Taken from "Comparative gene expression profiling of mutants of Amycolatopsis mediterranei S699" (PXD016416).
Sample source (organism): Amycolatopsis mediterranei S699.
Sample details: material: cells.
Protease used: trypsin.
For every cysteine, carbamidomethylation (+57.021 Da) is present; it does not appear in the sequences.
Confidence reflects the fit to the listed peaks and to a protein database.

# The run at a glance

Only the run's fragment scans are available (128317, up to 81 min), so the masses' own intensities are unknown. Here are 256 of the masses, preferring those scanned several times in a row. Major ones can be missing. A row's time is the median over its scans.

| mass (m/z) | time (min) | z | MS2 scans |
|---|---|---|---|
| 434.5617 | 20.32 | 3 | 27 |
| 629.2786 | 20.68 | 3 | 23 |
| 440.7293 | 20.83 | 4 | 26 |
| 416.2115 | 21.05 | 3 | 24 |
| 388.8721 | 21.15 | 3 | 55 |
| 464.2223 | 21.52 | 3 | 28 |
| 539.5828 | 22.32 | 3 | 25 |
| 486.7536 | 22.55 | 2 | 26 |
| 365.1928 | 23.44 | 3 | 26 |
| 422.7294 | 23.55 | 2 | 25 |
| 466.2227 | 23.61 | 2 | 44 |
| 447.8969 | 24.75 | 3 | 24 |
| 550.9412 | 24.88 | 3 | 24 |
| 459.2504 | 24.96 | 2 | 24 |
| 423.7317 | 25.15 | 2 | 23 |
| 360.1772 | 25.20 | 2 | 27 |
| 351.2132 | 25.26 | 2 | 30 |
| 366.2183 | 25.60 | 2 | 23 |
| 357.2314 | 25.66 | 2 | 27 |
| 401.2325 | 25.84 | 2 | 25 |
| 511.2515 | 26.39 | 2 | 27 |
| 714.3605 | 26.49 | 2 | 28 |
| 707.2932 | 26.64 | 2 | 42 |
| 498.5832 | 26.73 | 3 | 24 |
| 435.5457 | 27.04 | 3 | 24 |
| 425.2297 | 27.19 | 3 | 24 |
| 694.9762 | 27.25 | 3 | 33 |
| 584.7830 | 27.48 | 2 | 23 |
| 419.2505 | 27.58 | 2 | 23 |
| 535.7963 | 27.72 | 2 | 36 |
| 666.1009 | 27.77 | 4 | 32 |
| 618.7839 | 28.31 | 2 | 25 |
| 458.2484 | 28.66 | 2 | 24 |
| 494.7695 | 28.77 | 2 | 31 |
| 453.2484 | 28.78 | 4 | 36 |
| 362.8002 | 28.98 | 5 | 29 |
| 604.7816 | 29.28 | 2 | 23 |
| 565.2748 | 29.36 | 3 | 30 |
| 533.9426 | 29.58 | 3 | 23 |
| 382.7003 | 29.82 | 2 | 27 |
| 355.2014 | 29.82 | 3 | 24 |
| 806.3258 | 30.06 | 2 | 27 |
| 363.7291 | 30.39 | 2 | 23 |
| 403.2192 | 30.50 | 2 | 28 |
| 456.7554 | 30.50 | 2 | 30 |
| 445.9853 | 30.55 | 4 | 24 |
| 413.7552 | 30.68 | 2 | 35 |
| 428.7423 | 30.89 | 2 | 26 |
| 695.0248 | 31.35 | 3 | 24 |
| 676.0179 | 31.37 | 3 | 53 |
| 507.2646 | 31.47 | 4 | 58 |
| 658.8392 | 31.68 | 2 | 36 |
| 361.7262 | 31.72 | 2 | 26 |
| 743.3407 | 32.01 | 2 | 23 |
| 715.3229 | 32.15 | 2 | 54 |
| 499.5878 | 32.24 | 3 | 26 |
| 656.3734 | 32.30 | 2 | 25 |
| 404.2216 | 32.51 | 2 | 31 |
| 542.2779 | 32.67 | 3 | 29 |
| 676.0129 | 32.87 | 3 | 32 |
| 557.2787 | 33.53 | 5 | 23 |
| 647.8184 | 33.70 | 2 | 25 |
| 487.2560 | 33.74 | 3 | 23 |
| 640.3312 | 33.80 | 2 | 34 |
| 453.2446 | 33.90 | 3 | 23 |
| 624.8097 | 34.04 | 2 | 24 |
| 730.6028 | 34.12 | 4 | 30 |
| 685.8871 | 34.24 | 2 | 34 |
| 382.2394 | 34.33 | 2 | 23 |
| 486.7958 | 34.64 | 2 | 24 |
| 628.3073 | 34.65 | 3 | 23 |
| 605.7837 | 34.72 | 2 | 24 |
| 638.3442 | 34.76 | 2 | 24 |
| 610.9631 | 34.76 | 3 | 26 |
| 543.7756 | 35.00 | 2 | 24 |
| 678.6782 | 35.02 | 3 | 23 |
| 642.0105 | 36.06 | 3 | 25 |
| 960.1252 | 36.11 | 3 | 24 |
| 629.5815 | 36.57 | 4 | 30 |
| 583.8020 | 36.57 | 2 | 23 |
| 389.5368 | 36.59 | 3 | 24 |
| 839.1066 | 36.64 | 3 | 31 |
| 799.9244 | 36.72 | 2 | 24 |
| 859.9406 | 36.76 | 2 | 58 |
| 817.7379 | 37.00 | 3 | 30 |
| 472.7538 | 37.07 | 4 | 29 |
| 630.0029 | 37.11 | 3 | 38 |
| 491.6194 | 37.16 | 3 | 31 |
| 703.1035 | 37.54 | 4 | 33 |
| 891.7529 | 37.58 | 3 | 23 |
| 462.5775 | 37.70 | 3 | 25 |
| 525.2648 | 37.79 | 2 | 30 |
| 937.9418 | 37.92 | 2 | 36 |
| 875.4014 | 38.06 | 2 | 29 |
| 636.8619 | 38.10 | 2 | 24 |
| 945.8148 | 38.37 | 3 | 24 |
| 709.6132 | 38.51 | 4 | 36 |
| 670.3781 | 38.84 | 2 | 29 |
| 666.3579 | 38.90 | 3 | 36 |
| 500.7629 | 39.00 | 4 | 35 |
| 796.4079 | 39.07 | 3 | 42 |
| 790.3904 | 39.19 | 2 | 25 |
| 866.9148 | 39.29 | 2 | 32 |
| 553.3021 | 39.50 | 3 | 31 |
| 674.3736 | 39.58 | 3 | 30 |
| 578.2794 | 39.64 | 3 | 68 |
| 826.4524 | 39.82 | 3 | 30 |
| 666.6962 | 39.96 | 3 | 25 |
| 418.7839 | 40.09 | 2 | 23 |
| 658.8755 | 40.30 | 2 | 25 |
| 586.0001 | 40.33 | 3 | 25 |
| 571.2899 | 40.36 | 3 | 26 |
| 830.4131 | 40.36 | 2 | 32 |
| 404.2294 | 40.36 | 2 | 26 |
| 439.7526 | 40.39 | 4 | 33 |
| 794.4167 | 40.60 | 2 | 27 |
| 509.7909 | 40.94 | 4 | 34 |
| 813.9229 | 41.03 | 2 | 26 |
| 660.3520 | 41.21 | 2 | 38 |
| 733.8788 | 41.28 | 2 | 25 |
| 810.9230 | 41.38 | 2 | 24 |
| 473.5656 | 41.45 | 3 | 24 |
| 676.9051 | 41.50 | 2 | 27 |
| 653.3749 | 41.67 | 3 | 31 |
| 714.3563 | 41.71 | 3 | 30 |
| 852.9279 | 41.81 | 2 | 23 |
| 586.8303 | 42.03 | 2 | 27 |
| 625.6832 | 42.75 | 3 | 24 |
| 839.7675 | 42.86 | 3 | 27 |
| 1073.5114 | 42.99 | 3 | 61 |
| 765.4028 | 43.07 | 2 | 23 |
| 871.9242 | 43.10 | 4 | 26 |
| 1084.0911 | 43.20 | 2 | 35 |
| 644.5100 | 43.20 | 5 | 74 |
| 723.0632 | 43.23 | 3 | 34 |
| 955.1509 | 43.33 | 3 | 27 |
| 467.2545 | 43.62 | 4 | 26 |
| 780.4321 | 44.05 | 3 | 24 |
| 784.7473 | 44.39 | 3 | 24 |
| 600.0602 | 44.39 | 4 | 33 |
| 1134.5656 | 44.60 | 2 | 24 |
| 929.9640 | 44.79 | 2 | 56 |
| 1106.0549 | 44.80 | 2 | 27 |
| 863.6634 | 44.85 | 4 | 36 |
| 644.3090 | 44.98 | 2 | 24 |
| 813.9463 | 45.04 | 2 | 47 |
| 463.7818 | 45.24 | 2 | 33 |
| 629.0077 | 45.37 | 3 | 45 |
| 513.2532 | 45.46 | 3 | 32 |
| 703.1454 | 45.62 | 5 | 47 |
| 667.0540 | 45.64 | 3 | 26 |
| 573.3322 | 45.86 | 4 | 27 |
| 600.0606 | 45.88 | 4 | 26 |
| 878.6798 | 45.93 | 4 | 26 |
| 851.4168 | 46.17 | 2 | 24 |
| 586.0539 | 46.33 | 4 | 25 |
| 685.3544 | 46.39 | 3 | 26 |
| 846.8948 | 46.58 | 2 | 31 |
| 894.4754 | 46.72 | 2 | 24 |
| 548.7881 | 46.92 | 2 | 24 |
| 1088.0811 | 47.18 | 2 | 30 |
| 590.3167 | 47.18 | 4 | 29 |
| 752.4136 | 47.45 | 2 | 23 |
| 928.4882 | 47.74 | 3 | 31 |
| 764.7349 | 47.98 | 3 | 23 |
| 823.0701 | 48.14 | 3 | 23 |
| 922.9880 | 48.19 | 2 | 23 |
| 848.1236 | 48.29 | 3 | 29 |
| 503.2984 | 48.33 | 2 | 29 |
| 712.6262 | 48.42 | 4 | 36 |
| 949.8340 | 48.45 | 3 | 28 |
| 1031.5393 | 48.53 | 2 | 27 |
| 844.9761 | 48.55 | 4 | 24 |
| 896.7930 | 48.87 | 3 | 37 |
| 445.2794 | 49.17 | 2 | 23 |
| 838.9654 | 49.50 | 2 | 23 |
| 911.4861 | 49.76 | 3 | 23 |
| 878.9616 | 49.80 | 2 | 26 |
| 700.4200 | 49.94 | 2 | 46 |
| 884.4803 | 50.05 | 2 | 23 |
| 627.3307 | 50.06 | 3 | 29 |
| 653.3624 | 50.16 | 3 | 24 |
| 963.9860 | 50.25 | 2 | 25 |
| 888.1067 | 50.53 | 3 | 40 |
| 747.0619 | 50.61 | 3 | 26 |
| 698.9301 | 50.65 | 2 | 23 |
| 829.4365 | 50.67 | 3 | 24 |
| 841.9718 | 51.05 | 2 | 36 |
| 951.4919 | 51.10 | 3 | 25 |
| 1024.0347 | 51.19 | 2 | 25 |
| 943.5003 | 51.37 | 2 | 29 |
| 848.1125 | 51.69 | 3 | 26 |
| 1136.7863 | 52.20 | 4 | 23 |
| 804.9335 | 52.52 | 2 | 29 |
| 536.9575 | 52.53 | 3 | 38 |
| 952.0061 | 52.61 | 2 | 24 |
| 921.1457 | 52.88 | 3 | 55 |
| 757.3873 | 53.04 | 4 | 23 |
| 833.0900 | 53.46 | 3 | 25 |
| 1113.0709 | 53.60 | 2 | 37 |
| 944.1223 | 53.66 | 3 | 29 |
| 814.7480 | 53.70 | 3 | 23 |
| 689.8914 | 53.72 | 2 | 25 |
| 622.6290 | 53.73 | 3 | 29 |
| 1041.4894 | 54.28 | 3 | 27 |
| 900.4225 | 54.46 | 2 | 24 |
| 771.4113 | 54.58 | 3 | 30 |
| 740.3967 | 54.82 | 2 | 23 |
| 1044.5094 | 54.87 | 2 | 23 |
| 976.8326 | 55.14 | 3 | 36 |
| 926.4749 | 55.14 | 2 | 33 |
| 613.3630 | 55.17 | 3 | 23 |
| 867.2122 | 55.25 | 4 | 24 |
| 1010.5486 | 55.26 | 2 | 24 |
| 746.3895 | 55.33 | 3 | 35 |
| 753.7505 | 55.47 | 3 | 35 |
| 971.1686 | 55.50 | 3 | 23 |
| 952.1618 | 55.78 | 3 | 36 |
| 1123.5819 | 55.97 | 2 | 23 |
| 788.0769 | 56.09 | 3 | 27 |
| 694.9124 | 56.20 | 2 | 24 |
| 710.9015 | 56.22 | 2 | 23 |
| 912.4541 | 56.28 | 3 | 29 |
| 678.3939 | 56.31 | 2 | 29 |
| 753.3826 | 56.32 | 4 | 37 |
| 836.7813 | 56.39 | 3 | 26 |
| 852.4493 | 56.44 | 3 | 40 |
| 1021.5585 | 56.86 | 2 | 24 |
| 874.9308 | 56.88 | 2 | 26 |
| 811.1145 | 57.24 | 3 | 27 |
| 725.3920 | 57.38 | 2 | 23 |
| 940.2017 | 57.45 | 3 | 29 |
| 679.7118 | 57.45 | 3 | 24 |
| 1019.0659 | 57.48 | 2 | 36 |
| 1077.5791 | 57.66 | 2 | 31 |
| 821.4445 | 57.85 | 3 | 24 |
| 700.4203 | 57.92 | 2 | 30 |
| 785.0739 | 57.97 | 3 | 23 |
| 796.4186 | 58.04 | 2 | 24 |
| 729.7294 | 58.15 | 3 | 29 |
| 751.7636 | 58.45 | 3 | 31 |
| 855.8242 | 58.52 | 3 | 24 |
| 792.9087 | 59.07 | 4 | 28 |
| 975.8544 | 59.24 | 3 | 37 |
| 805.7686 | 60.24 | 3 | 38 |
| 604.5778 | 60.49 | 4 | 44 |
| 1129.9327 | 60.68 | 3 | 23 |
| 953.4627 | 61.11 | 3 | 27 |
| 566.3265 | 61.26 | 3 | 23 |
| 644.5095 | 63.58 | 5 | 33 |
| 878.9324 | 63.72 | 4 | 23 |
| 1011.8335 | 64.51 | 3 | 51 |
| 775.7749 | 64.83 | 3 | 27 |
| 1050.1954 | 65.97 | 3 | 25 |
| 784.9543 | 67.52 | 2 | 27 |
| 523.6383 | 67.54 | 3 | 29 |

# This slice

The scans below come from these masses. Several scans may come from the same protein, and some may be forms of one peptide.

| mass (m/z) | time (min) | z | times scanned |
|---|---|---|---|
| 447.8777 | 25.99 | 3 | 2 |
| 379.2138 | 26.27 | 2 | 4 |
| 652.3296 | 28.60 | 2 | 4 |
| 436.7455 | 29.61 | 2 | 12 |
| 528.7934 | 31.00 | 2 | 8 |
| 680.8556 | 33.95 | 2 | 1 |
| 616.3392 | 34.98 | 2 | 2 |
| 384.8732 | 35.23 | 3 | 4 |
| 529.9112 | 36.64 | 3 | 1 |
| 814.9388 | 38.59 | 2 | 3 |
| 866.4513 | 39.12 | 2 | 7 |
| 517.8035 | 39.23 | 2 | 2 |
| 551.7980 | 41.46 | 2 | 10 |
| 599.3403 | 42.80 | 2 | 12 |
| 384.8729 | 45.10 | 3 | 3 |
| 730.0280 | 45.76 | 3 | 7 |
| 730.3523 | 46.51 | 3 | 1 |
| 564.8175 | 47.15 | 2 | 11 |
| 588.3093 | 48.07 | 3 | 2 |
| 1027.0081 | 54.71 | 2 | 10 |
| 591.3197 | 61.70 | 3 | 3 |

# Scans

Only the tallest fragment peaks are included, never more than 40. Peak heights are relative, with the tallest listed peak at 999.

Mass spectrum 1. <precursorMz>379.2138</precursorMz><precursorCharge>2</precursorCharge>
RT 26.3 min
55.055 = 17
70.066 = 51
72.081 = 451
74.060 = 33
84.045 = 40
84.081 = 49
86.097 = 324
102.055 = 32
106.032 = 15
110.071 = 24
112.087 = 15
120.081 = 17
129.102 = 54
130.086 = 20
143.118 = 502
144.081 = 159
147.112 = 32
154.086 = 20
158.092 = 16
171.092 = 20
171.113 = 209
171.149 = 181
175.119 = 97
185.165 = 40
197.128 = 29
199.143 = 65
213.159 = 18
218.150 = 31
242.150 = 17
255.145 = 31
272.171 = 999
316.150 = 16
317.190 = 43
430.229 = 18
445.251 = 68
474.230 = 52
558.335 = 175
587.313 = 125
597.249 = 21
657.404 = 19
Peak assignments: 175.119 [y(1)], 272.171 [y(2)], 474.230 [y(4)], 587.313 [y(5)], 171.113 [b(2)], 158.092 [y(1)-NH3], 255.145 [y(2)-NH3], 143.118 [a(2)], 185.165 [int VL-CO], 213.159 [int VL], 316.150 [int LSD], 70.066 [imm. P], 72.081 [imm. V], 86.097 [imm. L/I], 112.087 [imm. R-NH3]
Candidate: AVLSDPR
Certainty: high
From: Cytochrome P450 (RAM_03335, A0A9R0U625)
Probably co-isolated: VVLQAAR, 2+, precursor 378.74. Ions: 199.143 [b(2)], 317.190 [y(3)], 445.251 [y(4)], 558.335 [y(5)], 657.404 [y(6)]

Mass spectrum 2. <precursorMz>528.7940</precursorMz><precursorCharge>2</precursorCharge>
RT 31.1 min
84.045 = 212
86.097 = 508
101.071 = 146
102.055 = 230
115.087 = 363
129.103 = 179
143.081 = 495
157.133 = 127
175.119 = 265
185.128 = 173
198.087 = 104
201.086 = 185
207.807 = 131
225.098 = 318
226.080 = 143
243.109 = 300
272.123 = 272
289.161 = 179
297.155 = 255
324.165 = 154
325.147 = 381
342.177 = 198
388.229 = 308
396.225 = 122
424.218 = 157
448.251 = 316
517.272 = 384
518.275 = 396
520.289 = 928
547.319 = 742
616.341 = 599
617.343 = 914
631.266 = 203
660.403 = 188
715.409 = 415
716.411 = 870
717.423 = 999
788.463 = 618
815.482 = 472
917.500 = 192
Peak assignments: 175.119 [y(1)], 289.161 [y(3)], 388.229 [y(4)], 517.272 [y(5)], 616.341 [y(6)], 715.409 [y(7)], 243.109 [b(2)], 342.177 [b(3)], 225.098 [b(2)-H2O], 226.080 [b(2)-NH3], 324.165 [b(3)-H2O], 325.147 [b(3)-NH3], 424.218 [b(4)-NH3], 101.071 [a(1)], 84.045 [imm. E-H2O], 102.055 [imm. E]
Candidate: QNVVVEVGGR
Certainty: very high
From: Biotin-dependent acyl-coenzyme A carboxylase alpha3 subunit (RAM_04760, A0A9R0U6B7)

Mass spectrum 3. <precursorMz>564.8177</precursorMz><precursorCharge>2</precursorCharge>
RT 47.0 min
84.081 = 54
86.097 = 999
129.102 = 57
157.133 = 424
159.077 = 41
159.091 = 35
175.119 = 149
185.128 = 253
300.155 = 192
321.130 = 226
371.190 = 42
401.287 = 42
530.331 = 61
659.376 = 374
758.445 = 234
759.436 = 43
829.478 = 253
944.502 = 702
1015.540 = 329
Peak assignments: 175.119 [y(1)], 401.287 [y(3)], 530.331 [y(4)], 659.376 [y(5)], 758.445 [y(6)], 829.478 [y(7)], 944.502 [y(8)], 1015.540 [y(9)], 185.128 [b(2)], 300.155 [b(3)], 371.190 [b(4)], 157.133 [a(2)], 86.097 [imm. L/I]
Candidate: IADAVEELLR
Certainty: very high
From: Cytochrome P450 (RAM_03335, A0A9R0U625)

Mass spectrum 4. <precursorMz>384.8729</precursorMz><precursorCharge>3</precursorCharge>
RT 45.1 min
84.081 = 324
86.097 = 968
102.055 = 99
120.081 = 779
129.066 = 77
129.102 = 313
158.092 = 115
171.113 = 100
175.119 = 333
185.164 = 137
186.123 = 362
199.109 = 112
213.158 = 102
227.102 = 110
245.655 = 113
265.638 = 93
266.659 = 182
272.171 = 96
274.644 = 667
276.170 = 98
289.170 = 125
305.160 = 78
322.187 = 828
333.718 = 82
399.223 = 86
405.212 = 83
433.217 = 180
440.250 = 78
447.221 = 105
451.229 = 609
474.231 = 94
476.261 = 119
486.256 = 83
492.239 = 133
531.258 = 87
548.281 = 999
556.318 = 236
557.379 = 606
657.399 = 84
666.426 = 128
Peak assignments: 175.119 [y(1)], 322.187 [y(2)], 451.229 [y(3)], 548.281 [y(4)], 274.644 [y(4)^2], 276.170 [b(2)], 405.212 [b(3)], 158.092 [y(1)-NH3], 305.160 [y(2)-NH3], 433.217 [y(3)-H2O], 531.258 [y(4)-NH3], 265.638 [y(4)-H2O^2], 199.109 [int PE-CO], 227.102 [int PE], 84.081 [imm. K-NH3], 86.097 [imm. L/I], 102.055 [imm. E], 120.081 [imm. F]
Candidate: FKELSPEFR
Certainty: high
From: Cytochrome P450 (RAM_03335, A0A9R0U625)

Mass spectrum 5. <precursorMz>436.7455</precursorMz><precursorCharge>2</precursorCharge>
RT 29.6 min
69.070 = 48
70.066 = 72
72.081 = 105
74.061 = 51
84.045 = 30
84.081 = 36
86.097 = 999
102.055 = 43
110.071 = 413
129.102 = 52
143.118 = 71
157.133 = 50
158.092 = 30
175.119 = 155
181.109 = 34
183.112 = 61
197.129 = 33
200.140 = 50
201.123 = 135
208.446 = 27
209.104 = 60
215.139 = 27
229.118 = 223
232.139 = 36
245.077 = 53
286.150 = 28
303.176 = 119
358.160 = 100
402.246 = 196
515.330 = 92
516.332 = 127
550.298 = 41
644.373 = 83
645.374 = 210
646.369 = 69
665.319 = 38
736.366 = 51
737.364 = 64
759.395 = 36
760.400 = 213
Peak assignments: 175.119 [y(1)], 232.139 [y(2)], 303.176 [y(3)], 402.246 [y(4)], 515.330 [y(5)], 644.373 [y(6)], 759.395 [y(7)], 229.118 [b(2)], 358.160 [b(3)], 158.092 [y(1)-NH3], 286.150 [y(3)-NH3], 201.123 [a(2)], 245.077 [int DE], 72.081 [imm. V], 84.045 [imm. E-H2O], 86.097 [imm. L/I], 102.055 [imm. E]
Candidate: IDEIVAGR
Certainty: high
Other contenders: DIELVAGR (very low)
From: Cytochrome P450 (RAM_03335, A0A9R0U625)

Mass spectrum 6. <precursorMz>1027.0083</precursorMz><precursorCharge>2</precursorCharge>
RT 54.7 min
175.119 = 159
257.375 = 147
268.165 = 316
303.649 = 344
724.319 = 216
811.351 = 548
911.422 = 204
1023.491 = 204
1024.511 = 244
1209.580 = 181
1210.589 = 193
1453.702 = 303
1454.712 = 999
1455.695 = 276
Peak assignments: 175.119 [y(1)], 724.319 [y(6)], 811.351 [y(7)], 1023.491 [y(9)], 1209.580 [y(10)], 1453.702 [y(12)], 268.165 [b(3)-H2O], 1210.589 [y(10) 13C]
Candidate: ATLAAGDPFWLVSGYEEAR
Certainty: high
From: Cytochrome P450 (RAM_03335, A0A9R0U625)

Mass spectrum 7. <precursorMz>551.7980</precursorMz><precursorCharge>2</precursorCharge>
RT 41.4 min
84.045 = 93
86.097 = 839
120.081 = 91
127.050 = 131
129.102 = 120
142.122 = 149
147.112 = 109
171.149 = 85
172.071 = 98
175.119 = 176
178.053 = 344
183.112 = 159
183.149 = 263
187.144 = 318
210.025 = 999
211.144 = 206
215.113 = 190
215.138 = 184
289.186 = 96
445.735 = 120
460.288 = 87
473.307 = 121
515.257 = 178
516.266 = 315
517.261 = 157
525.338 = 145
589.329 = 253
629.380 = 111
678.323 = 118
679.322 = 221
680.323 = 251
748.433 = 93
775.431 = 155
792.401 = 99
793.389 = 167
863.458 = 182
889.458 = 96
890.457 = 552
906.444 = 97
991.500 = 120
Peak assignments: no ion series assigned
Candidate: no confident match

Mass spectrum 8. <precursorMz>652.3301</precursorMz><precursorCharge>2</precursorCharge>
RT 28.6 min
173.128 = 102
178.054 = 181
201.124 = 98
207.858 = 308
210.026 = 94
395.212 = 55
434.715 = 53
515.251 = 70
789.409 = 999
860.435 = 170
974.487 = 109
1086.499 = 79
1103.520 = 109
Peak assignments: 789.409 [y(7)], 395.212 [y(7)^2], 860.435 [y(8)], 974.487 [y(9)], 1103.520 [y(10)], 201.124 [b(2)], 515.251 [b(5)], 1086.499 [y(10)-NH3], 173.128 [a(2)]
Candidate: VTENAPSTESLR
Certainty: high
From: Cytochrome P450 (RAM_03335, A0A9R0U625)

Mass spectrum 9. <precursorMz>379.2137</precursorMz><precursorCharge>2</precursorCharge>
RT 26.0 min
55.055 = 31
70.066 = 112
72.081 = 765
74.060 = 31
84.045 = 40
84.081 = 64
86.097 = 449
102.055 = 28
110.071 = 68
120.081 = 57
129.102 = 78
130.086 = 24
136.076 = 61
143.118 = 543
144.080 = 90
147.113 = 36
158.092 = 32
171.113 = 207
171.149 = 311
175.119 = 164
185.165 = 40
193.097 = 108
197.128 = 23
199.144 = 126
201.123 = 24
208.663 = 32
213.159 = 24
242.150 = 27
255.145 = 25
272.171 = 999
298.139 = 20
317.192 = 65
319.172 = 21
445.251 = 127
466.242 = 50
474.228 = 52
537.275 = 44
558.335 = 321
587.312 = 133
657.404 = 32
Same precursor as scan 1 and at about the same time. Recurring here: that scan's b(2), y(1), y(2), y(4) and y(5).
Peak assignments: 175.119 [y(1)], 272.171 [y(2)], 474.228 [y(4)], 587.312 [y(5)], 171.113 [b(2)], 158.092 [y(1)-NH3], 255.145 [y(2)-NH3], 143.118 [a(2)], 185.165 [int VL-CO], 201.123 [int LS], 213.159 [int VL], 70.066 [imm. P], 72.081 [imm. V], 86.097 [imm. L/I]
Candidate: AVLSDPR
Certainty: high
From: Cytochrome P450 (RAM_03335, A0A9R0U625)
Probably co-isolated: VVLQAAR, 2+, precursor 378.74. Ions: 199.144 [b(2)], 317.192 [y(3)], 445.251 [y(4)], 558.335 [y(5)], 657.404 [y(6)]

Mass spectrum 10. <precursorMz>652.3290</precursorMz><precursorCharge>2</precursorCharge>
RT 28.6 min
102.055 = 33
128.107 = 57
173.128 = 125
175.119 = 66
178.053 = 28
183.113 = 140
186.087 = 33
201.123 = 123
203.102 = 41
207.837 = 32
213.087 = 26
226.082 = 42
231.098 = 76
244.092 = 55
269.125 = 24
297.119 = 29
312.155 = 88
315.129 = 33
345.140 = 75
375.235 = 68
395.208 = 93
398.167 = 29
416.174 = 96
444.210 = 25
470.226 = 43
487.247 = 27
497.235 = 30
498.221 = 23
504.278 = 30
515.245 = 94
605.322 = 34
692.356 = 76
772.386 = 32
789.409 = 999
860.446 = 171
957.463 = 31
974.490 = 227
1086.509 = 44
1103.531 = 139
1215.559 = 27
The same precursor as scan 8 and at about the same time. The peaks in common include scan 8's b(2), b(5), y(7), y(7)^2, y(8), y(9) and y(10).
Peak assignments: 175.119 [y(1)], 375.235 [y(3)], 504.278 [y(4)], 605.322 [y(5)], 692.356 [y(6)], 789.409 [y(7)], 395.208 [y(7)^2], 860.446 [y(8)], 974.490 [y(9)], 1103.531 [y(10)], 201.123 [b(2)], 444.210 [b(4)], 515.245 [b(5)], 487.247 [y(4)-NH3], 772.386 [y(7)-NH3], 957.463 [y(9)-NH3], 1086.509 [y(10)-NH3], 183.113 [b(2)-H2O], 312.155 [b(3)-H2O], 497.235 [b(5)-H2O], 498.221 [b(5)-NH3], 173.128 [a(2)], 186.087 [int NA], 203.102 [int TE-CO], 213.087 [int TE-H2O], 226.082 [int EN-H2O], 231.098 [int TE], 244.092 [int EN], 297.119 [int ENA-H2O], 315.129 [int ENA], 345.140 [int TEN], 416.174 [int TENA], 102.055 [imm. E]
Candidate: VTENAPSTESLR
Certainty: very high
From: Cytochrome P450 (RAM_03335, A0A9R0U625)

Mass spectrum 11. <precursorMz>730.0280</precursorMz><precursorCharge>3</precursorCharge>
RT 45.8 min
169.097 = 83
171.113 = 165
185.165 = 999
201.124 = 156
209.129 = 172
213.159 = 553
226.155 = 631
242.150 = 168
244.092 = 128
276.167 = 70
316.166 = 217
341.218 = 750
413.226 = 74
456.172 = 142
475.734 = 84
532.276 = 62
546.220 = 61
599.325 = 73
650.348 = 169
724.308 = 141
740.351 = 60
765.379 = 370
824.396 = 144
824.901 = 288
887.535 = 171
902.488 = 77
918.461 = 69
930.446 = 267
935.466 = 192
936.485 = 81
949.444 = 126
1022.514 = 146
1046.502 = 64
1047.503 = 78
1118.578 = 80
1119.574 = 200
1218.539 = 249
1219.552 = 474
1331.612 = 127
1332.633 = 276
Peak assignments: 276.167 [y(2)], 413.226 [y(3)], 599.325 [y(5)], 1046.502 [y(9)], 1218.539 [y(11)], 1331.612 [y(12)], 213.159 [b(2)], 185.165 [a(2)], 316.166 [int PAF], 1047.503 [y(9) 13C]
Candidate: VIVDDPAFIGDENGFSVHTR
Certainty: high
From: Biotin-dependent acyl-coenzyme A carboxylase alpha3 subunit (RAM_04760, A0A9R0U6B7)

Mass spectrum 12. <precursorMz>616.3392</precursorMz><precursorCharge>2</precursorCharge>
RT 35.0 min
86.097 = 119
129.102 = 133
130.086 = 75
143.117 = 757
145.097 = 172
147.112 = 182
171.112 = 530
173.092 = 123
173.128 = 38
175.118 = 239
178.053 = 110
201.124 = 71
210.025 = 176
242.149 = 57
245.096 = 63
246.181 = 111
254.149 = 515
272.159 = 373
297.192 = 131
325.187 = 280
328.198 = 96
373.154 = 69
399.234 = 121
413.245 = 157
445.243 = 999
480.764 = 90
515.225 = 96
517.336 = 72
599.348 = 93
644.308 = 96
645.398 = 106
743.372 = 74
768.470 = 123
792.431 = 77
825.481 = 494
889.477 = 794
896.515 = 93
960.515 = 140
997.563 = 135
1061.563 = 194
Peak assignments: 147.112 [y(1)], 246.181 [y(2)], 517.336 [y(5)], 645.398 [y(6)], 792.431 [y(7)], 889.477 [y(8)], 445.243 [y(8)^2], 960.515 [y(9)], 480.764 [y(9)^2], 1061.563 [y(10)], 171.112 [b(2)], 272.159 [b(3)], 129.102 [y(1)-H2O], 130.086 [y(1)-NH3], 825.481 [y(8)-CH4SO], 413.245 [y(8)-CH4SO^2], 896.515 [y(9)-CH4SO], 997.563 [y(10)-CH4SO], 254.149 [b(3)-H2O], 325.187 [b(4)-H2O], 143.117 [a(2)], 145.097 [int TA-CO], 173.092 [int TA], 173.128 [int VT-CO], 201.124 [int VT], 245.096 [int PM(ox)], 373.154 [int PM(ox)Q], 644.308 [int PM(ox)QGTI], 86.097 [imm. L/I]
Candidate: AVTAPM(ox)QGTIVK
Certainty: very high
From: Biotin-dependent acyl-coenzyme A carboxylase alpha3 subunit (RAM_04760, A0A9R0U6B7)

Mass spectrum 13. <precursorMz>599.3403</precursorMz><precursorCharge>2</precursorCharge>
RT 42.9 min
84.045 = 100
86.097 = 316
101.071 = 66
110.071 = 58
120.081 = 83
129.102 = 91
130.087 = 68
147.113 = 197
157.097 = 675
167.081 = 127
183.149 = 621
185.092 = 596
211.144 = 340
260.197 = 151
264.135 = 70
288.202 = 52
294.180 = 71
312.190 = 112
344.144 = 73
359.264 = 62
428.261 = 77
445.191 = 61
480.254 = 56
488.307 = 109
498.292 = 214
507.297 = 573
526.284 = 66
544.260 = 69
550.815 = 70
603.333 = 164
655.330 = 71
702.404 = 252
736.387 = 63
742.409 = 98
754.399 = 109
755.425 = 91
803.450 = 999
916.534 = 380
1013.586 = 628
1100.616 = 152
Peak assignments: 147.113 [y(1)], 260.197 [y(2)], 359.264 [y(3)], 488.307 [y(4)], 603.333 [y(5)], 702.404 [y(6)], 803.450 [y(7)], 916.534 [y(8)], 1013.586 [y(9)], 507.297 [y(9)^2], 1100.616 [y(10)], 550.815 [y(10)^2], 185.092 [b(2)], 129.102 [y(1)-H2O], 130.087 [y(1)-NH3], 498.292 [y(9)-H2O^2], 167.081 [b(2)-H2O], 264.135 [b(3)-H2O], 157.097 [a(2)], 183.149 [int PL-CO], 211.144 [int PL], 294.180 [int PLT-H2O], 312.190 [int PLT], 344.144 [int VDE], 445.191 [int TVDE], 526.284 [int PLTVD], 655.330 [int PLTVDE], 84.045 [imm. E-H2O], 86.097 [imm. L/I]
Candidate: PSPLTVDEVLK
Certainty: high
From: Transcription termination/antitermination protein NusG (nusG, A0A9R0NR66)

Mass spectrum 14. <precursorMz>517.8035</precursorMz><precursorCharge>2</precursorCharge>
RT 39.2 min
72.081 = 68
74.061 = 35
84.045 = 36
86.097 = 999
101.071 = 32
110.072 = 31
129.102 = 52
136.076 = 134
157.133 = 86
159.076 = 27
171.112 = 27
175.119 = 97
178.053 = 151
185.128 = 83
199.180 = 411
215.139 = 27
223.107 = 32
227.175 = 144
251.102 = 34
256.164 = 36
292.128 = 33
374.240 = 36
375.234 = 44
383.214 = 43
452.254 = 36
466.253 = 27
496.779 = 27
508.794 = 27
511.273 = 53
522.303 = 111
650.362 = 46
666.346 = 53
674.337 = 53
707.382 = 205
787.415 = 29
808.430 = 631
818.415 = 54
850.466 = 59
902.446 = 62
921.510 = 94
Peak assignments: 175.119 [y(1)], 375.234 [y(3)], 522.303 [y(4)], 650.362 [y(5)], 707.382 [y(6)], 808.430 [y(7)], 921.510 [y(8)], 227.175 [b(2)], 452.254 [y(8)-H2O^2], 199.180 [a(2)], 508.794 [precursor-H2O^2], 159.076 [int TG], 215.139 [int LT], 72.081 [imm. V], 74.061 [imm. T], 84.045 [imm. Q-NH3], 86.097 [imm. L/I], 101.071 [imm. Q]
Candidate: LLTGQFTVR
Certainty: very high
From: Cytochrome P450 (RAM_03335, A0A9R0U625)
Probably co-isolated: LGTDYVDLYQAHR, 3+, precursor 517.59. Ions: 171.112 [b(2)], 383.214 [y(3)], 511.273 [y(4)], 674.337 [y(5)], 787.415 [y(6)], 902.446 [y(7)]

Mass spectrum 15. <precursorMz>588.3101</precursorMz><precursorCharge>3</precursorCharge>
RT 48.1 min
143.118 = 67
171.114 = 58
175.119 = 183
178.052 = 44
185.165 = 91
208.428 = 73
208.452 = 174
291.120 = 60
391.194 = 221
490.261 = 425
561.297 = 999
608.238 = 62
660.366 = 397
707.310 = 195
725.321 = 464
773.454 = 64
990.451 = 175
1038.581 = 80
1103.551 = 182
Peak assignments: 175.119 [y(1)], 391.194 [y(3)], 490.261 [y(4)], 561.297 [y(5)], 660.366 [y(6)], 773.454 [y(7)], 1038.581 [y(10)], 725.321 [b(6)], 990.451 [b(9)], 1103.551 [b(10)], 608.238 [b(5)-H2O], 707.310 [b(6)-H2O], 143.118 [int VA-CO], 171.114 [int VA]
Candidate: EDPFHVPPALVAVSER
Certainty: high
From: Cytochrome P450 (RAM_03335, A0A9R0U625)

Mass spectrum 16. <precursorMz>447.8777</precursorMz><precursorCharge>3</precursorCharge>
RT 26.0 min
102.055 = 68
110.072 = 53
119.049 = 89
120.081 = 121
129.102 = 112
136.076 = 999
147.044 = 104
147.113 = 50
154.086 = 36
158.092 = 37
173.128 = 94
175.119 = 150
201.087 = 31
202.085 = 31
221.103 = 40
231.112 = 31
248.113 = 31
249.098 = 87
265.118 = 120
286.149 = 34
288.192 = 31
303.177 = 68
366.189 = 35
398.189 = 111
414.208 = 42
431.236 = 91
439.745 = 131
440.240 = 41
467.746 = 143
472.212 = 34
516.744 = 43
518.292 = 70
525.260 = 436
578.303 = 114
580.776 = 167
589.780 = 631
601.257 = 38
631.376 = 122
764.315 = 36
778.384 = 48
Peak assignments: 175.119 [y(1)], 303.177 [y(2)], 431.236 [y(3)], 578.303 [y(4)], 778.384 [y(6)], 467.746 [y(7)^2], 525.260 [y(8)^2], 589.780 [y(9)^2], 764.315 [b(6)], 158.092 [y(1)-NH3], 286.149 [y(2)-NH3], 414.208 [y(3)-NH3], 516.744 [y(8)-NH3^2], 580.776 [y(9)-H2O^2], 265.118 [a(2)], 201.087 [int AE], 472.212 [int EDRA], 102.055 [imm. E], 120.081 [imm. F], 136.076 [imm. Y]
Candidate: YEDRAEFQQR
Certainty: very high
From: Cytochrome P450 (RAM_03335, A0A9R0U625)

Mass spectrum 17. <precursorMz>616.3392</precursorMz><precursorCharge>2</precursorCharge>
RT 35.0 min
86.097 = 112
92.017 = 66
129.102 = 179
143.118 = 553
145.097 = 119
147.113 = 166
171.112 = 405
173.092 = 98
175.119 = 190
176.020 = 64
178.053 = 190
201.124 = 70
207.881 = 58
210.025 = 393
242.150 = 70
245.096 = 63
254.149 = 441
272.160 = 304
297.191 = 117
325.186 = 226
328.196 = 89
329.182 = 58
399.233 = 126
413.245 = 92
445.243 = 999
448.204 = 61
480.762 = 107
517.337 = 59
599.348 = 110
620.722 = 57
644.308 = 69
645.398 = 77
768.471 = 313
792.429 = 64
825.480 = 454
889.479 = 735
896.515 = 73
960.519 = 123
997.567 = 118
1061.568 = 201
Same precursor as scan 12 and at about the same time. Recurring here: scan 12's y(5), y(6), y(7), y(8), y(8)^2, y(9), y(9)^2 and y(10).
Peak assignments: 147.113 [y(1)], 517.337 [y(5)], 645.398 [y(6)], 792.429 [y(7)], 889.479 [y(8)], 445.243 [y(8)^2], 960.519 [y(9)], 480.762 [y(9)^2], 1061.568 [y(10)], 171.112 [b(2)], 272.160 [b(3)], 129.102 [y(1)-H2O], 825.480 [y(8)-CH4SO], 413.245 [y(8)-CH4SO^2], 896.515 [y(9)-CH4SO], 997.567 [y(10)-CH4SO], 254.149 [b(3)-H2O], 325.186 [b(4)-H2O], 143.118 [a(2)], 145.097 [int TA-CO], 173.092 [int TA], 201.124 [int VT], 245.096 [int PM(ox)], 644.308 [int PM(ox)QGTI], 86.097 [imm. L/I]
Candidate: AVTAPM(ox)QGTIVK
Certainty: very high
From: Biotin-dependent acyl-coenzyme A carboxylase alpha3 subunit (RAM_04760, A0A9R0U6B7)

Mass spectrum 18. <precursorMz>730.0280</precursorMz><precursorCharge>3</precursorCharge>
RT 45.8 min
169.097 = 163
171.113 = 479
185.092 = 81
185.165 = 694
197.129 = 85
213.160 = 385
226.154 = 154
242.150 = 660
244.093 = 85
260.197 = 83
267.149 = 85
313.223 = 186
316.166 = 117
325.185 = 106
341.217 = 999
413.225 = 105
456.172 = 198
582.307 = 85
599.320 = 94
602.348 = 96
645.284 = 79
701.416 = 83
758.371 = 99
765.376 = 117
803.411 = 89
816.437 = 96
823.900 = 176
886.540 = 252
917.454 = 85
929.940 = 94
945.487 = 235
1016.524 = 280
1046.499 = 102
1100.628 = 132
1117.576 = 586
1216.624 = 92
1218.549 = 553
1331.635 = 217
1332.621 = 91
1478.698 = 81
The same precursor as scan 11 and at about the same time. Recurring here: that scan's b(2), y(3), y(5), y(9), y(11) and y(12).
Peak assignments: 413.225 [y(3)], 599.320 [y(5)], 803.411 [y(7)], 917.454 [y(8)], 1046.499 [y(9)], 1218.549 [y(11)], 1331.635 [y(12)], 1478.698 [y(13)], 823.900 [y(15)^2], 213.160 [b(2)], 185.165 [a(2)], 316.166 [int PAF]
Candidate: VIVDDPAFIGDENGFSVHTR
Certainty: very high
From: Biotin-dependent acyl-coenzyme A carboxylase alpha3 subunit (RAM_04760, A0A9R0U6B7)
Probably co-isolated: VAAVTAEDVAEAALK, 2+, precursor 729.40. Ions: 171.113 [b(2)], 242.150 [b(3)], 260.197 [y(2)], 341.217 [b(4)], 602.348 [y(6)], 701.416 [y(7)], 945.487 [y(9)], 1016.524 [y(10)], 1117.576 [y(11)]

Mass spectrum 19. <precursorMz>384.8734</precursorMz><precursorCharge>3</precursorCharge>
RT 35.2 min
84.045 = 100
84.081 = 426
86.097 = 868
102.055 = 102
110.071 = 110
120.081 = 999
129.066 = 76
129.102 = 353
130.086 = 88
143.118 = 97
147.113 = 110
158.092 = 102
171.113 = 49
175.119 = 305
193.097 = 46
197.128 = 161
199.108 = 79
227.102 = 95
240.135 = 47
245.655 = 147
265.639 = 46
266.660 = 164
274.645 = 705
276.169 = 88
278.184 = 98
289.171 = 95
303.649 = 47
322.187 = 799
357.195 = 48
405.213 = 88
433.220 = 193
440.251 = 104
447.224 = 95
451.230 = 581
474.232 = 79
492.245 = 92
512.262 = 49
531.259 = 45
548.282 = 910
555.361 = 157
Same precursor as scan 4, but 10 min earlier. The peaks in common include that scan's b(2), b(3), y(1), y(2), y(3), y(4) and y(4)^2.
Peak assignments: 175.119 [y(1)], 322.187 [y(2)], 451.230 [y(3)], 548.282 [y(4)], 274.645 [y(4)^2], 276.169 [b(2)], 405.213 [b(3)], 158.092 [y(1)-NH3], 433.220 [y(3)-H2O], 531.259 [y(4)-NH3], 265.639 [y(4)-H2O^2], 199.108 [int PE-CO], 227.102 [int PE], 84.045 [imm. E-H2O], 84.081 [imm. K-NH3], 86.097 [imm. L/I], 102.055 [imm. E], 120.081 [imm. F]
Candidate: FKELSPEFR
Certainty: high
From: Cytochrome P450 (RAM_03335, A0A9R0U625)

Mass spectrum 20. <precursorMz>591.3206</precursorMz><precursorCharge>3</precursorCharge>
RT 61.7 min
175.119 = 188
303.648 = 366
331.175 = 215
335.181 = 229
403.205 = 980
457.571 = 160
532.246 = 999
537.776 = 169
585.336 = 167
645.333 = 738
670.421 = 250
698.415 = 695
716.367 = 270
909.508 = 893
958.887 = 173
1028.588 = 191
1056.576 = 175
Peak assignments: 175.119 [y(1)], 403.205 [y(5)], 532.246 [y(6)], 645.333 [y(7)], 716.367 [y(8)], 537.776 [y(12)^2], 585.336 [b(5)], 698.415 [b(6)], 909.508 [b(9)], 1056.576 [b(10)], 670.421 [a(6)], 1028.588 [a(10)]
Candidate: RLEVSLPGGFALEGGGGR
Certainty: high
From: Biotin-dependent acyl-coenzyme A carboxylase alpha3 subunit (RAM_04760, A0A9R0U6B7)

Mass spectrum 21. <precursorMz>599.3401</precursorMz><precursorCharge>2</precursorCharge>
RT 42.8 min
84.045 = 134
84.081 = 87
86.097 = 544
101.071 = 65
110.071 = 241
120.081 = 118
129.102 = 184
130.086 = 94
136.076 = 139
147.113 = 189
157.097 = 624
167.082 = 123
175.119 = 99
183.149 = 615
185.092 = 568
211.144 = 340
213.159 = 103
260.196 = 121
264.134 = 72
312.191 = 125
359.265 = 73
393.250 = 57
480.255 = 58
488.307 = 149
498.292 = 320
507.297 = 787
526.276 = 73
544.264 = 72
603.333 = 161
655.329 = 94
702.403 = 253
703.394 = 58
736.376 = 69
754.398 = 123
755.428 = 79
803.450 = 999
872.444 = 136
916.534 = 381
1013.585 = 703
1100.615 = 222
Same precursor as scan 13 and at about the same time. The peaks in common include scan 13's y(4), y(5), y(6), y(7), y(8), y(9), y(9)^2 and y(10).
Peak assignments: 147.113 [y(1)], 260.196 [y(2)], 359.265 [y(3)], 488.307 [y(4)], 603.333 [y(5)], 702.403 [y(6)], 803.450 [y(7)], 916.534 [y(8)], 1013.585 [y(9)], 507.297 [y(9)^2], 1100.615 [y(10)], 185.092 [b(2)], 129.102 [y(1)-H2O], 130.086 [y(1)-NH3], 498.292 [y(9)-H2O^2], 167.082 [b(2)-H2O], 264.134 [b(3)-H2O], 157.097 [a(2)], 183.149 [int PL-CO], 211.144 [int PL], 213.159 [int VL], 312.191 [int PLT], 655.329 [int PLTVDE], 84.045 [imm. E-H2O], 84.081 [imm. K-NH3], 86.097 [imm. L/I]
Candidate: PSPLTVDEVLK
Certainty: high
From: Transcription termination/antitermination protein NusG (nusG, A0A9R0NR66)

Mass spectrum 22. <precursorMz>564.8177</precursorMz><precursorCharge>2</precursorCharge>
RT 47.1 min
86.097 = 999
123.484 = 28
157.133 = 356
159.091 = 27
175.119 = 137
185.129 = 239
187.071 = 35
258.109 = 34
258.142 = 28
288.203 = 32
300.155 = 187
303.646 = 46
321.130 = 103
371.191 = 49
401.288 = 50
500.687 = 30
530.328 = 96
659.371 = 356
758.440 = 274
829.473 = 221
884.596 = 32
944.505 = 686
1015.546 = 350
Same precursor as scan 3 and at about the same time. The peaks in common include that scan's y(1), y(3), y(4), y(5), y(6), y(7), y(8) and y(9).
Peak assignments: 175.119 [y(1)], 288.203 [y(2)], 401.288 [y(3)], 530.328 [y(4)], 659.371 [y(5)], 758.440 [y(6)], 829.473 [y(7)], 944.505 [y(8)], 1015.546 [y(9)], 185.129 [b(2)], 300.155 [b(3)], 371.191 [b(4)], 157.133 [a(2)], 187.071 [int AD], 258.109 [int ADA], 86.097 [imm. L/I]
Candidate: IADAVEELLR
Certainty: very high
From: Cytochrome P450 (RAM_03335, A0A9R0U625)

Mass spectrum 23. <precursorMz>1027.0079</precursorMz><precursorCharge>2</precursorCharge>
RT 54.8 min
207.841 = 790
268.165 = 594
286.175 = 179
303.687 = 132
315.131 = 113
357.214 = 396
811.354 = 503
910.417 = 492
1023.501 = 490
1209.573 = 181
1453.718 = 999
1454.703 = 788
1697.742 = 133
Same precursor as scan 6 and at about the same time. The peaks in common include that scan's y(7), y(9), y(10) and y(12).
Peak assignments: 811.354 [y(7)], 910.417 [y(8)], 1023.501 [y(9)], 1209.573 [y(10)], 1453.718 [y(12)], 286.175 [b(3)], 357.214 [b(4)], 268.165 [b(3)-H2O], 315.131 [int AAGD]
Candidate: ATLAAGDPFWLVSGYEEAR
Certainty: high
From: Cytochrome P450 (RAM_03335, A0A9R0U625)

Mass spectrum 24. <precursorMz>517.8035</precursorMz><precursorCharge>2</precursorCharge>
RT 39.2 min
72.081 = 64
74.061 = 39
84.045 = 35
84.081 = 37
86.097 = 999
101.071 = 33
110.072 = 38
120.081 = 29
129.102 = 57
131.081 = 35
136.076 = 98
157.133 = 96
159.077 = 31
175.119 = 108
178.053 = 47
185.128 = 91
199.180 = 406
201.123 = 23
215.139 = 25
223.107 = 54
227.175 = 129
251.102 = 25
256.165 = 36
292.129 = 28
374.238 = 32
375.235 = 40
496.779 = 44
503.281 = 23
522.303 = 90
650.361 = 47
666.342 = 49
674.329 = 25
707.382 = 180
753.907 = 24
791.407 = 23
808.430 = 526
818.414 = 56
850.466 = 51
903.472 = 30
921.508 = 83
Same precursor as scan 14 and at about the same time. The peaks in common include that scan's b(2), y(1), y(3), y(4), y(5), y(6), y(7) and y(8).
Peak assignments: 175.119 [y(1)], 375.235 [y(3)], 522.303 [y(4)], 650.361 [y(5)], 707.382 [y(6)], 808.430 [y(7)], 921.508 [y(8)], 227.175 [b(2)], 791.407 [y(7)-NH3], 199.180 [a(2)], 131.081 [int TG-CO], 159.077 [int TG], 201.123 [int TV], 215.139 [int LT], 72.081 [imm. V], 74.061 [imm. T], 84.045 [imm. Q-NH3], 86.097 [imm. L/I], 101.071 [imm. Q], 120.081 [imm. F]
Candidate: LLTGQFTVR
Certainty: very high
From: Cytochrome P450 (RAM_03335, A0A9R0U625)

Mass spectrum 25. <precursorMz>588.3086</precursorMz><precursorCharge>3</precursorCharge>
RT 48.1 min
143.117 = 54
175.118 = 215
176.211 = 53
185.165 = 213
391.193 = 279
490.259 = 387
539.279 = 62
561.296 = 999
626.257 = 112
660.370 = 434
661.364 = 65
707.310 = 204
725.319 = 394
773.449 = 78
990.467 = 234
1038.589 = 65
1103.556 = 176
The same precursor as scan 15 and at about the same time. Shared peaks include scan 15's b(10), y(1), y(3), y(4), y(5), y(6), y(7) and y(10).
Peak assignments: 175.118 [y(1)], 391.193 [y(3)], 490.259 [y(4)], 561.296 [y(5)], 660.370 [y(6)], 773.449 [y(7)], 1038.589 [y(10)], 626.257 [b(5)], 725.319 [b(6)], 990.467 [b(9)], 1103.556 [b(10)], 707.310 [b(6)-H2O]
Candidate: EDPFHVPPALVAVSER
Certainty: very high
From: Cytochrome P450 (RAM_03335, A0A9R0U625)

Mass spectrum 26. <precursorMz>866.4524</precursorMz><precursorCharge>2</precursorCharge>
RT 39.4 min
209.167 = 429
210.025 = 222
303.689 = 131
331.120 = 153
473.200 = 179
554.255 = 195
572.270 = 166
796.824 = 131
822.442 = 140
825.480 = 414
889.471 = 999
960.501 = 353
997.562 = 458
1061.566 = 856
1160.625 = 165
Compared with scan 12, the neutral mass is about 500.23 Da heavier. Recurring here: scan 12's y(8), y(9) and y(10).
Peak assignments: 889.471 [y(8)], 960.501 [y(9)], 1061.566 [y(10)], 1160.625 [y(11)], 572.270 [b(7)], 825.480 [y(8)-CH4SO], 997.562 [y(10)-CH4SO], 554.255 [b(7)-H2O], 331.120 [int SGDA]
Candidate: AAVSGDAVTAPM(ox)QGTIVK
Certainty: low
From: Biotin-dependent acyl-coenzyme A carboxylase alpha3 subunit (RAM_04760, A0A9R0U6B7), if the peptide is right

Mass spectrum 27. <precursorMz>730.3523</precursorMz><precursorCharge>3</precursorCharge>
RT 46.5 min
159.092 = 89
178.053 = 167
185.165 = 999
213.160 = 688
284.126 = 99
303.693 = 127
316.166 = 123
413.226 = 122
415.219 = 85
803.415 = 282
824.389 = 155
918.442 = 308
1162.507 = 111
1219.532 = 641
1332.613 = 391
Against scan 11, the neutral mass is about 0.97 Da heavier. The peaks in common include that scan's b(2) and y(3). Shifted by that mass: scan 11's y(11) to 1219.532, y(12) to 1332.613.
Peak assignments: 413.226 [y(3)], 803.415 [y(7)], 918.442 [y(8)], 1162.507 [y(10)], 1219.532 [y(11)], 1332.613 [y(12)], 824.389 [y(15)^2], 213.160 [b(2)], 185.165 [a(2)], 284.126 [int DPA], 316.166 [int PAF]
Candidate: VIVDDPAFIGDEN(deam)GFSVHTR
Certainty: high
From: Biotin-dependent acyl-coenzyme A carboxylase alpha3 subunit (RAM_04760, A0A9R0U6B7)

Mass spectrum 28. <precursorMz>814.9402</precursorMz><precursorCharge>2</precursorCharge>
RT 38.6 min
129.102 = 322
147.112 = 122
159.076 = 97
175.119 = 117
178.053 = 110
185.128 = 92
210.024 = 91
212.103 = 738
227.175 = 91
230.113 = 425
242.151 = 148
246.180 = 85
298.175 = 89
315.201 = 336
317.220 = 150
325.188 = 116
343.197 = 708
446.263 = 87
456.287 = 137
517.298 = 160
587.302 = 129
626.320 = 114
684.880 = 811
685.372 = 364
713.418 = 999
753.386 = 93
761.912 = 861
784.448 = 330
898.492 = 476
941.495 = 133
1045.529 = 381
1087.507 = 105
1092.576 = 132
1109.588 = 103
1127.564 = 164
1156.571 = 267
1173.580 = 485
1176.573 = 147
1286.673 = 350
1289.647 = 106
Peak assignments: 147.112 [y(1)], 246.180 [y(2)], 317.220 [y(3)], 446.263 [y(4)], 517.298 [y(5)], 713.418 [y(7)], 784.448 [y(8)], 898.492 [y(9)], 1045.529 [y(10)], 1173.580 [y(11)], 587.302 [y(11)^2], 1286.673 [y(12)], 159.076 [b(2)], 230.113 [b(3)], 343.197 [b(4)], 456.287 [b(5)], 129.102 [y(1)-H2O], 1109.588 [y(11)-CH4SO], 1156.571 [y(11)-NH3], 212.103 [b(3)-H2O], 325.188 [b(4)-H2O], 315.201 [a(4)], 185.128 [int AL], 227.175 [int LL], 242.151 [int LQ]
Candidate: ASALLQM(ox)NAPVAEAVK
Certainty: very high
From: Cytochrome P450 (RAM_03335, A0A9R0U625)

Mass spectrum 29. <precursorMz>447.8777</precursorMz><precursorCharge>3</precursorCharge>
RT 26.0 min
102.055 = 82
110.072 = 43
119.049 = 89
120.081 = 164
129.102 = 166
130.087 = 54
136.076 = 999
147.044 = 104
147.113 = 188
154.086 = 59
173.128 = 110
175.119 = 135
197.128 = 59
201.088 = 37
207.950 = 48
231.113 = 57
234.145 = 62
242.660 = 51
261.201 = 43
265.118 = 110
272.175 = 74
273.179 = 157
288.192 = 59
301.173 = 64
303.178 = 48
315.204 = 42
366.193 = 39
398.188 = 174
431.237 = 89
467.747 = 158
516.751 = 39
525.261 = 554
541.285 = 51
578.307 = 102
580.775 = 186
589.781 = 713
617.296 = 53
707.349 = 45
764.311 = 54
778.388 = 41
The same precursor as scan 16 and at about the same time. Recurring here: scan 16's y(1), y(2), y(3), y(4), y(6), y(7)^2, y(8)^2 and y(9)^2.
Peak assignments: 175.119 [y(1)], 303.178 [y(2)], 431.237 [y(3)], 578.307 [y(4)], 707.349 [y(5)], 778.388 [y(6)], 467.747 [y(7)^2], 525.261 [y(8)^2], 589.781 [y(9)^2], 516.751 [y(8)-NH3^2], 580.775 [y(9)-H2O^2], 265.118 [a(2)], 201.088 [int AE], 102.055 [imm. E], 120.081 [imm. F], 136.076 [imm. Y]
Candidate: YEDRAEFQQR
Certainty: very high
From: Cytochrome P450 (RAM_03335, A0A9R0U625)

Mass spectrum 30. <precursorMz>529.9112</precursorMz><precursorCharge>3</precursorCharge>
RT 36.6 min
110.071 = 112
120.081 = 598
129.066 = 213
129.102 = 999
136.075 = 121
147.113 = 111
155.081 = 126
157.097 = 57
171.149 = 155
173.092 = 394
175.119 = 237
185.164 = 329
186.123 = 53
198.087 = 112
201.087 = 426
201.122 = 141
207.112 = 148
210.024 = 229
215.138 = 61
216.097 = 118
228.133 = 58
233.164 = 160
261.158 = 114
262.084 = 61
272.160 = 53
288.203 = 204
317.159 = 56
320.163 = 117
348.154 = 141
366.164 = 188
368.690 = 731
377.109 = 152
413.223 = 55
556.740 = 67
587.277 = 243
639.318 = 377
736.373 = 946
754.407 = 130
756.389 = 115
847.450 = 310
Peak assignments: 175.119 [y(1)], 413.223 [y(3)], 639.318 [y(5)], 320.163 [y(5)^2], 736.373 [y(6)], 368.690 [y(6)^2], 556.740 [y(9)^2], 129.066 [b(2)], 216.097 [b(3)], 198.087 [b(3)-H2O], 228.133 [int IN], 233.164 [int FI-CO], 261.158 [int FI], 262.084 [int NM(ox)], 377.109 [int NM(ox)D], 110.071 [imm. H], 120.081 [imm. F]
Candidate: AGSFINM(ox)DPPEHTR
Certainty: very high
From: Cytochrome P450 (RAM_03335, A0A9R0U625)

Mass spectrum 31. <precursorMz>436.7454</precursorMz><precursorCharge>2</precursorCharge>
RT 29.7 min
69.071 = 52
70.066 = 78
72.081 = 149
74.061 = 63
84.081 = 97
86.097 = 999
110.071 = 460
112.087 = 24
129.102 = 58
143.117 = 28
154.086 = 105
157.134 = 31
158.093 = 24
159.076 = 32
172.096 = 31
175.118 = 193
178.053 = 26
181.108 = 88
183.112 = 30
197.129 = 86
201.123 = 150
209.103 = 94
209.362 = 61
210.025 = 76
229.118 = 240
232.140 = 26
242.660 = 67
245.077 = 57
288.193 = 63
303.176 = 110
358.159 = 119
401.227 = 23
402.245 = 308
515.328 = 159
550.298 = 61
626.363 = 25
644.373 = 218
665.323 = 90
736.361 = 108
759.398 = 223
Same precursor as scan 5 and at about the same time. Recurring here: that scan's b(3), y(1), y(2), y(3), y(4), y(5), y(6) and y(7).
Peak assignments: 175.118 [y(1)], 232.140 [y(2)], 303.176 [y(3)], 402.245 [y(4)], 515.328 [y(5)], 644.373 [y(6)], 759.398 [y(7)], 229.118 [b(2)], 358.159 [b(3)], 158.093 [y(1)-NH3], 626.363 [y(6)-H2O], 201.123 [a(2)], 245.077 [int DE], 72.081 [imm. V], 86.097 [imm. L/I], 112.087 [imm. R-NH3]
Candidate: IDEIVAGR
Certainty: high
From: Cytochrome P450 (RAM_03335, A0A9R0U625)

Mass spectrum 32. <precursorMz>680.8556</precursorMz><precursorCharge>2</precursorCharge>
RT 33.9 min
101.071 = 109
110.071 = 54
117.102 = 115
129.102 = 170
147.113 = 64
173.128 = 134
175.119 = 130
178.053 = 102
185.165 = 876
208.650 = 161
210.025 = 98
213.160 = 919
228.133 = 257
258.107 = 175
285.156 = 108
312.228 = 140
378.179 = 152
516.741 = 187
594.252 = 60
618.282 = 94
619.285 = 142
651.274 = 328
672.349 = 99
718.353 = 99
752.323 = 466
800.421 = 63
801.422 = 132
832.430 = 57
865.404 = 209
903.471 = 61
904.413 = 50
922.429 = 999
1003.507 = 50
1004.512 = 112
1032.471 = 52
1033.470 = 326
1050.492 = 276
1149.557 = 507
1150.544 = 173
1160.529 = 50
Peak assignments: no ion series assigned
Candidate: none found

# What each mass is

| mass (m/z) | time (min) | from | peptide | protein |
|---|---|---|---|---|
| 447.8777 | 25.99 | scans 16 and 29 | YEDRAEFQQR | Cytochrome P450 (A0A9R0U625) |
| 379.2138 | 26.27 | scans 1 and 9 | AVLSDPR | Cytochrome P450 (A0A9R0U625) |
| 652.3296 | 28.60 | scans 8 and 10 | VTENAPSTESLR | Cytochrome P450 (A0A9R0U625) |
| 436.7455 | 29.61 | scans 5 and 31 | IDEIVAGR | Cytochrome P450 (A0A9R0U625) |
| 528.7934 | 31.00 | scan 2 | QNVVVEVGGR | Biotin-dependent acyl-coenzyme A carboxylase alpha3 subunit (A0A9R0U6B7) |
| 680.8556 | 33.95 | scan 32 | unassigned | - |
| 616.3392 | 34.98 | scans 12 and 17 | AVTAPM(ox)QGTIVK | Biotin-dependent acyl-coenzyme A carboxylase alpha3 subunit (A0A9R0U6B7) |
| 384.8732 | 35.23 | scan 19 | FKELSPEFR | Cytochrome P450 (A0A9R0U625) |
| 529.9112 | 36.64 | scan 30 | AGSFINM(ox)DPPEHTR | Cytochrome P450 (A0A9R0U625) |
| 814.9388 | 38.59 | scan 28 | ASALLQM(ox)NAPVAEAVK | Cytochrome P450 (A0A9R0U625) |
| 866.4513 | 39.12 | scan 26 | AAVSGDAVTAPM(ox)QGTIVK (uncertain) | Biotin-dependent acyl-coenzyme A carboxylase alpha3 subunit (A0A9R0U6B7), if the peptide is right |
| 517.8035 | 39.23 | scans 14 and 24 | LLTGQFTVR | Cytochrome P450 (A0A9R0U625) |
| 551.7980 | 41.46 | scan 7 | unassigned | - |
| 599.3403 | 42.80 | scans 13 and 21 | PSPLTVDEVLK | nusG |
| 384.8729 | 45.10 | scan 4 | FKELSPEFR | Cytochrome P450 (A0A9R0U625) |
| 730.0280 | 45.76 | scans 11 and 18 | VIVDDPAFIGDENGFSVHTR | Biotin-dependent acyl-coenzyme A carboxylase alpha3 subunit (A0A9R0U6B7) |
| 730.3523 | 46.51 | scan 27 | VIVDDPAFIGDEN(deam)GFSVHTR | Biotin-dependent acyl-coenzyme A carboxylase alpha3 subunit (A0A9R0U6B7) |
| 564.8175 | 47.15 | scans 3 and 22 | IADAVEELLR | Cytochrome P450 (A0A9R0U625) |
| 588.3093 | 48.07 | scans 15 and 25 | EDPFHVPPALVAVSER | Cytochrome P450 (A0A9R0U625) |
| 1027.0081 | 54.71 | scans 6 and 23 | ATLAAGDPFWLVSGYEEAR | Cytochrome P450 (A0A9R0U625) |
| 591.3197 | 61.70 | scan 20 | RLEVSLPGGFALEGGGGR | Biotin-dependent acyl-coenzyme A carboxylase alpha3 subunit (A0A9R0U6B7) |

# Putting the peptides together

- Scans 1, 3, 4, 5, 6, 8, 9, 10, 14, 15, 16, 19, 22, 23, 24, 25, 28, 29, 30 and 31: 11 peptides of Cytochrome P450 (RAM_03335, A0A9R0U625). These scans cover residues 5-16, 27-42, 48-73, 85-93, 103-116, 120-128, 137-144, 178-203 and 289-298 of its 420 residues.
- Scans 2, 11, 12, 17, 18, 20 and 27: 4 peptides of Biotin-dependent acyl-coenzyme A carboxylase alpha3 subunit (RAM_04760, A0A9R0U6B7). These scans cover residues 434-453, 480-507 and 532-543 of its 599 residues. Scan 26 may belong here too.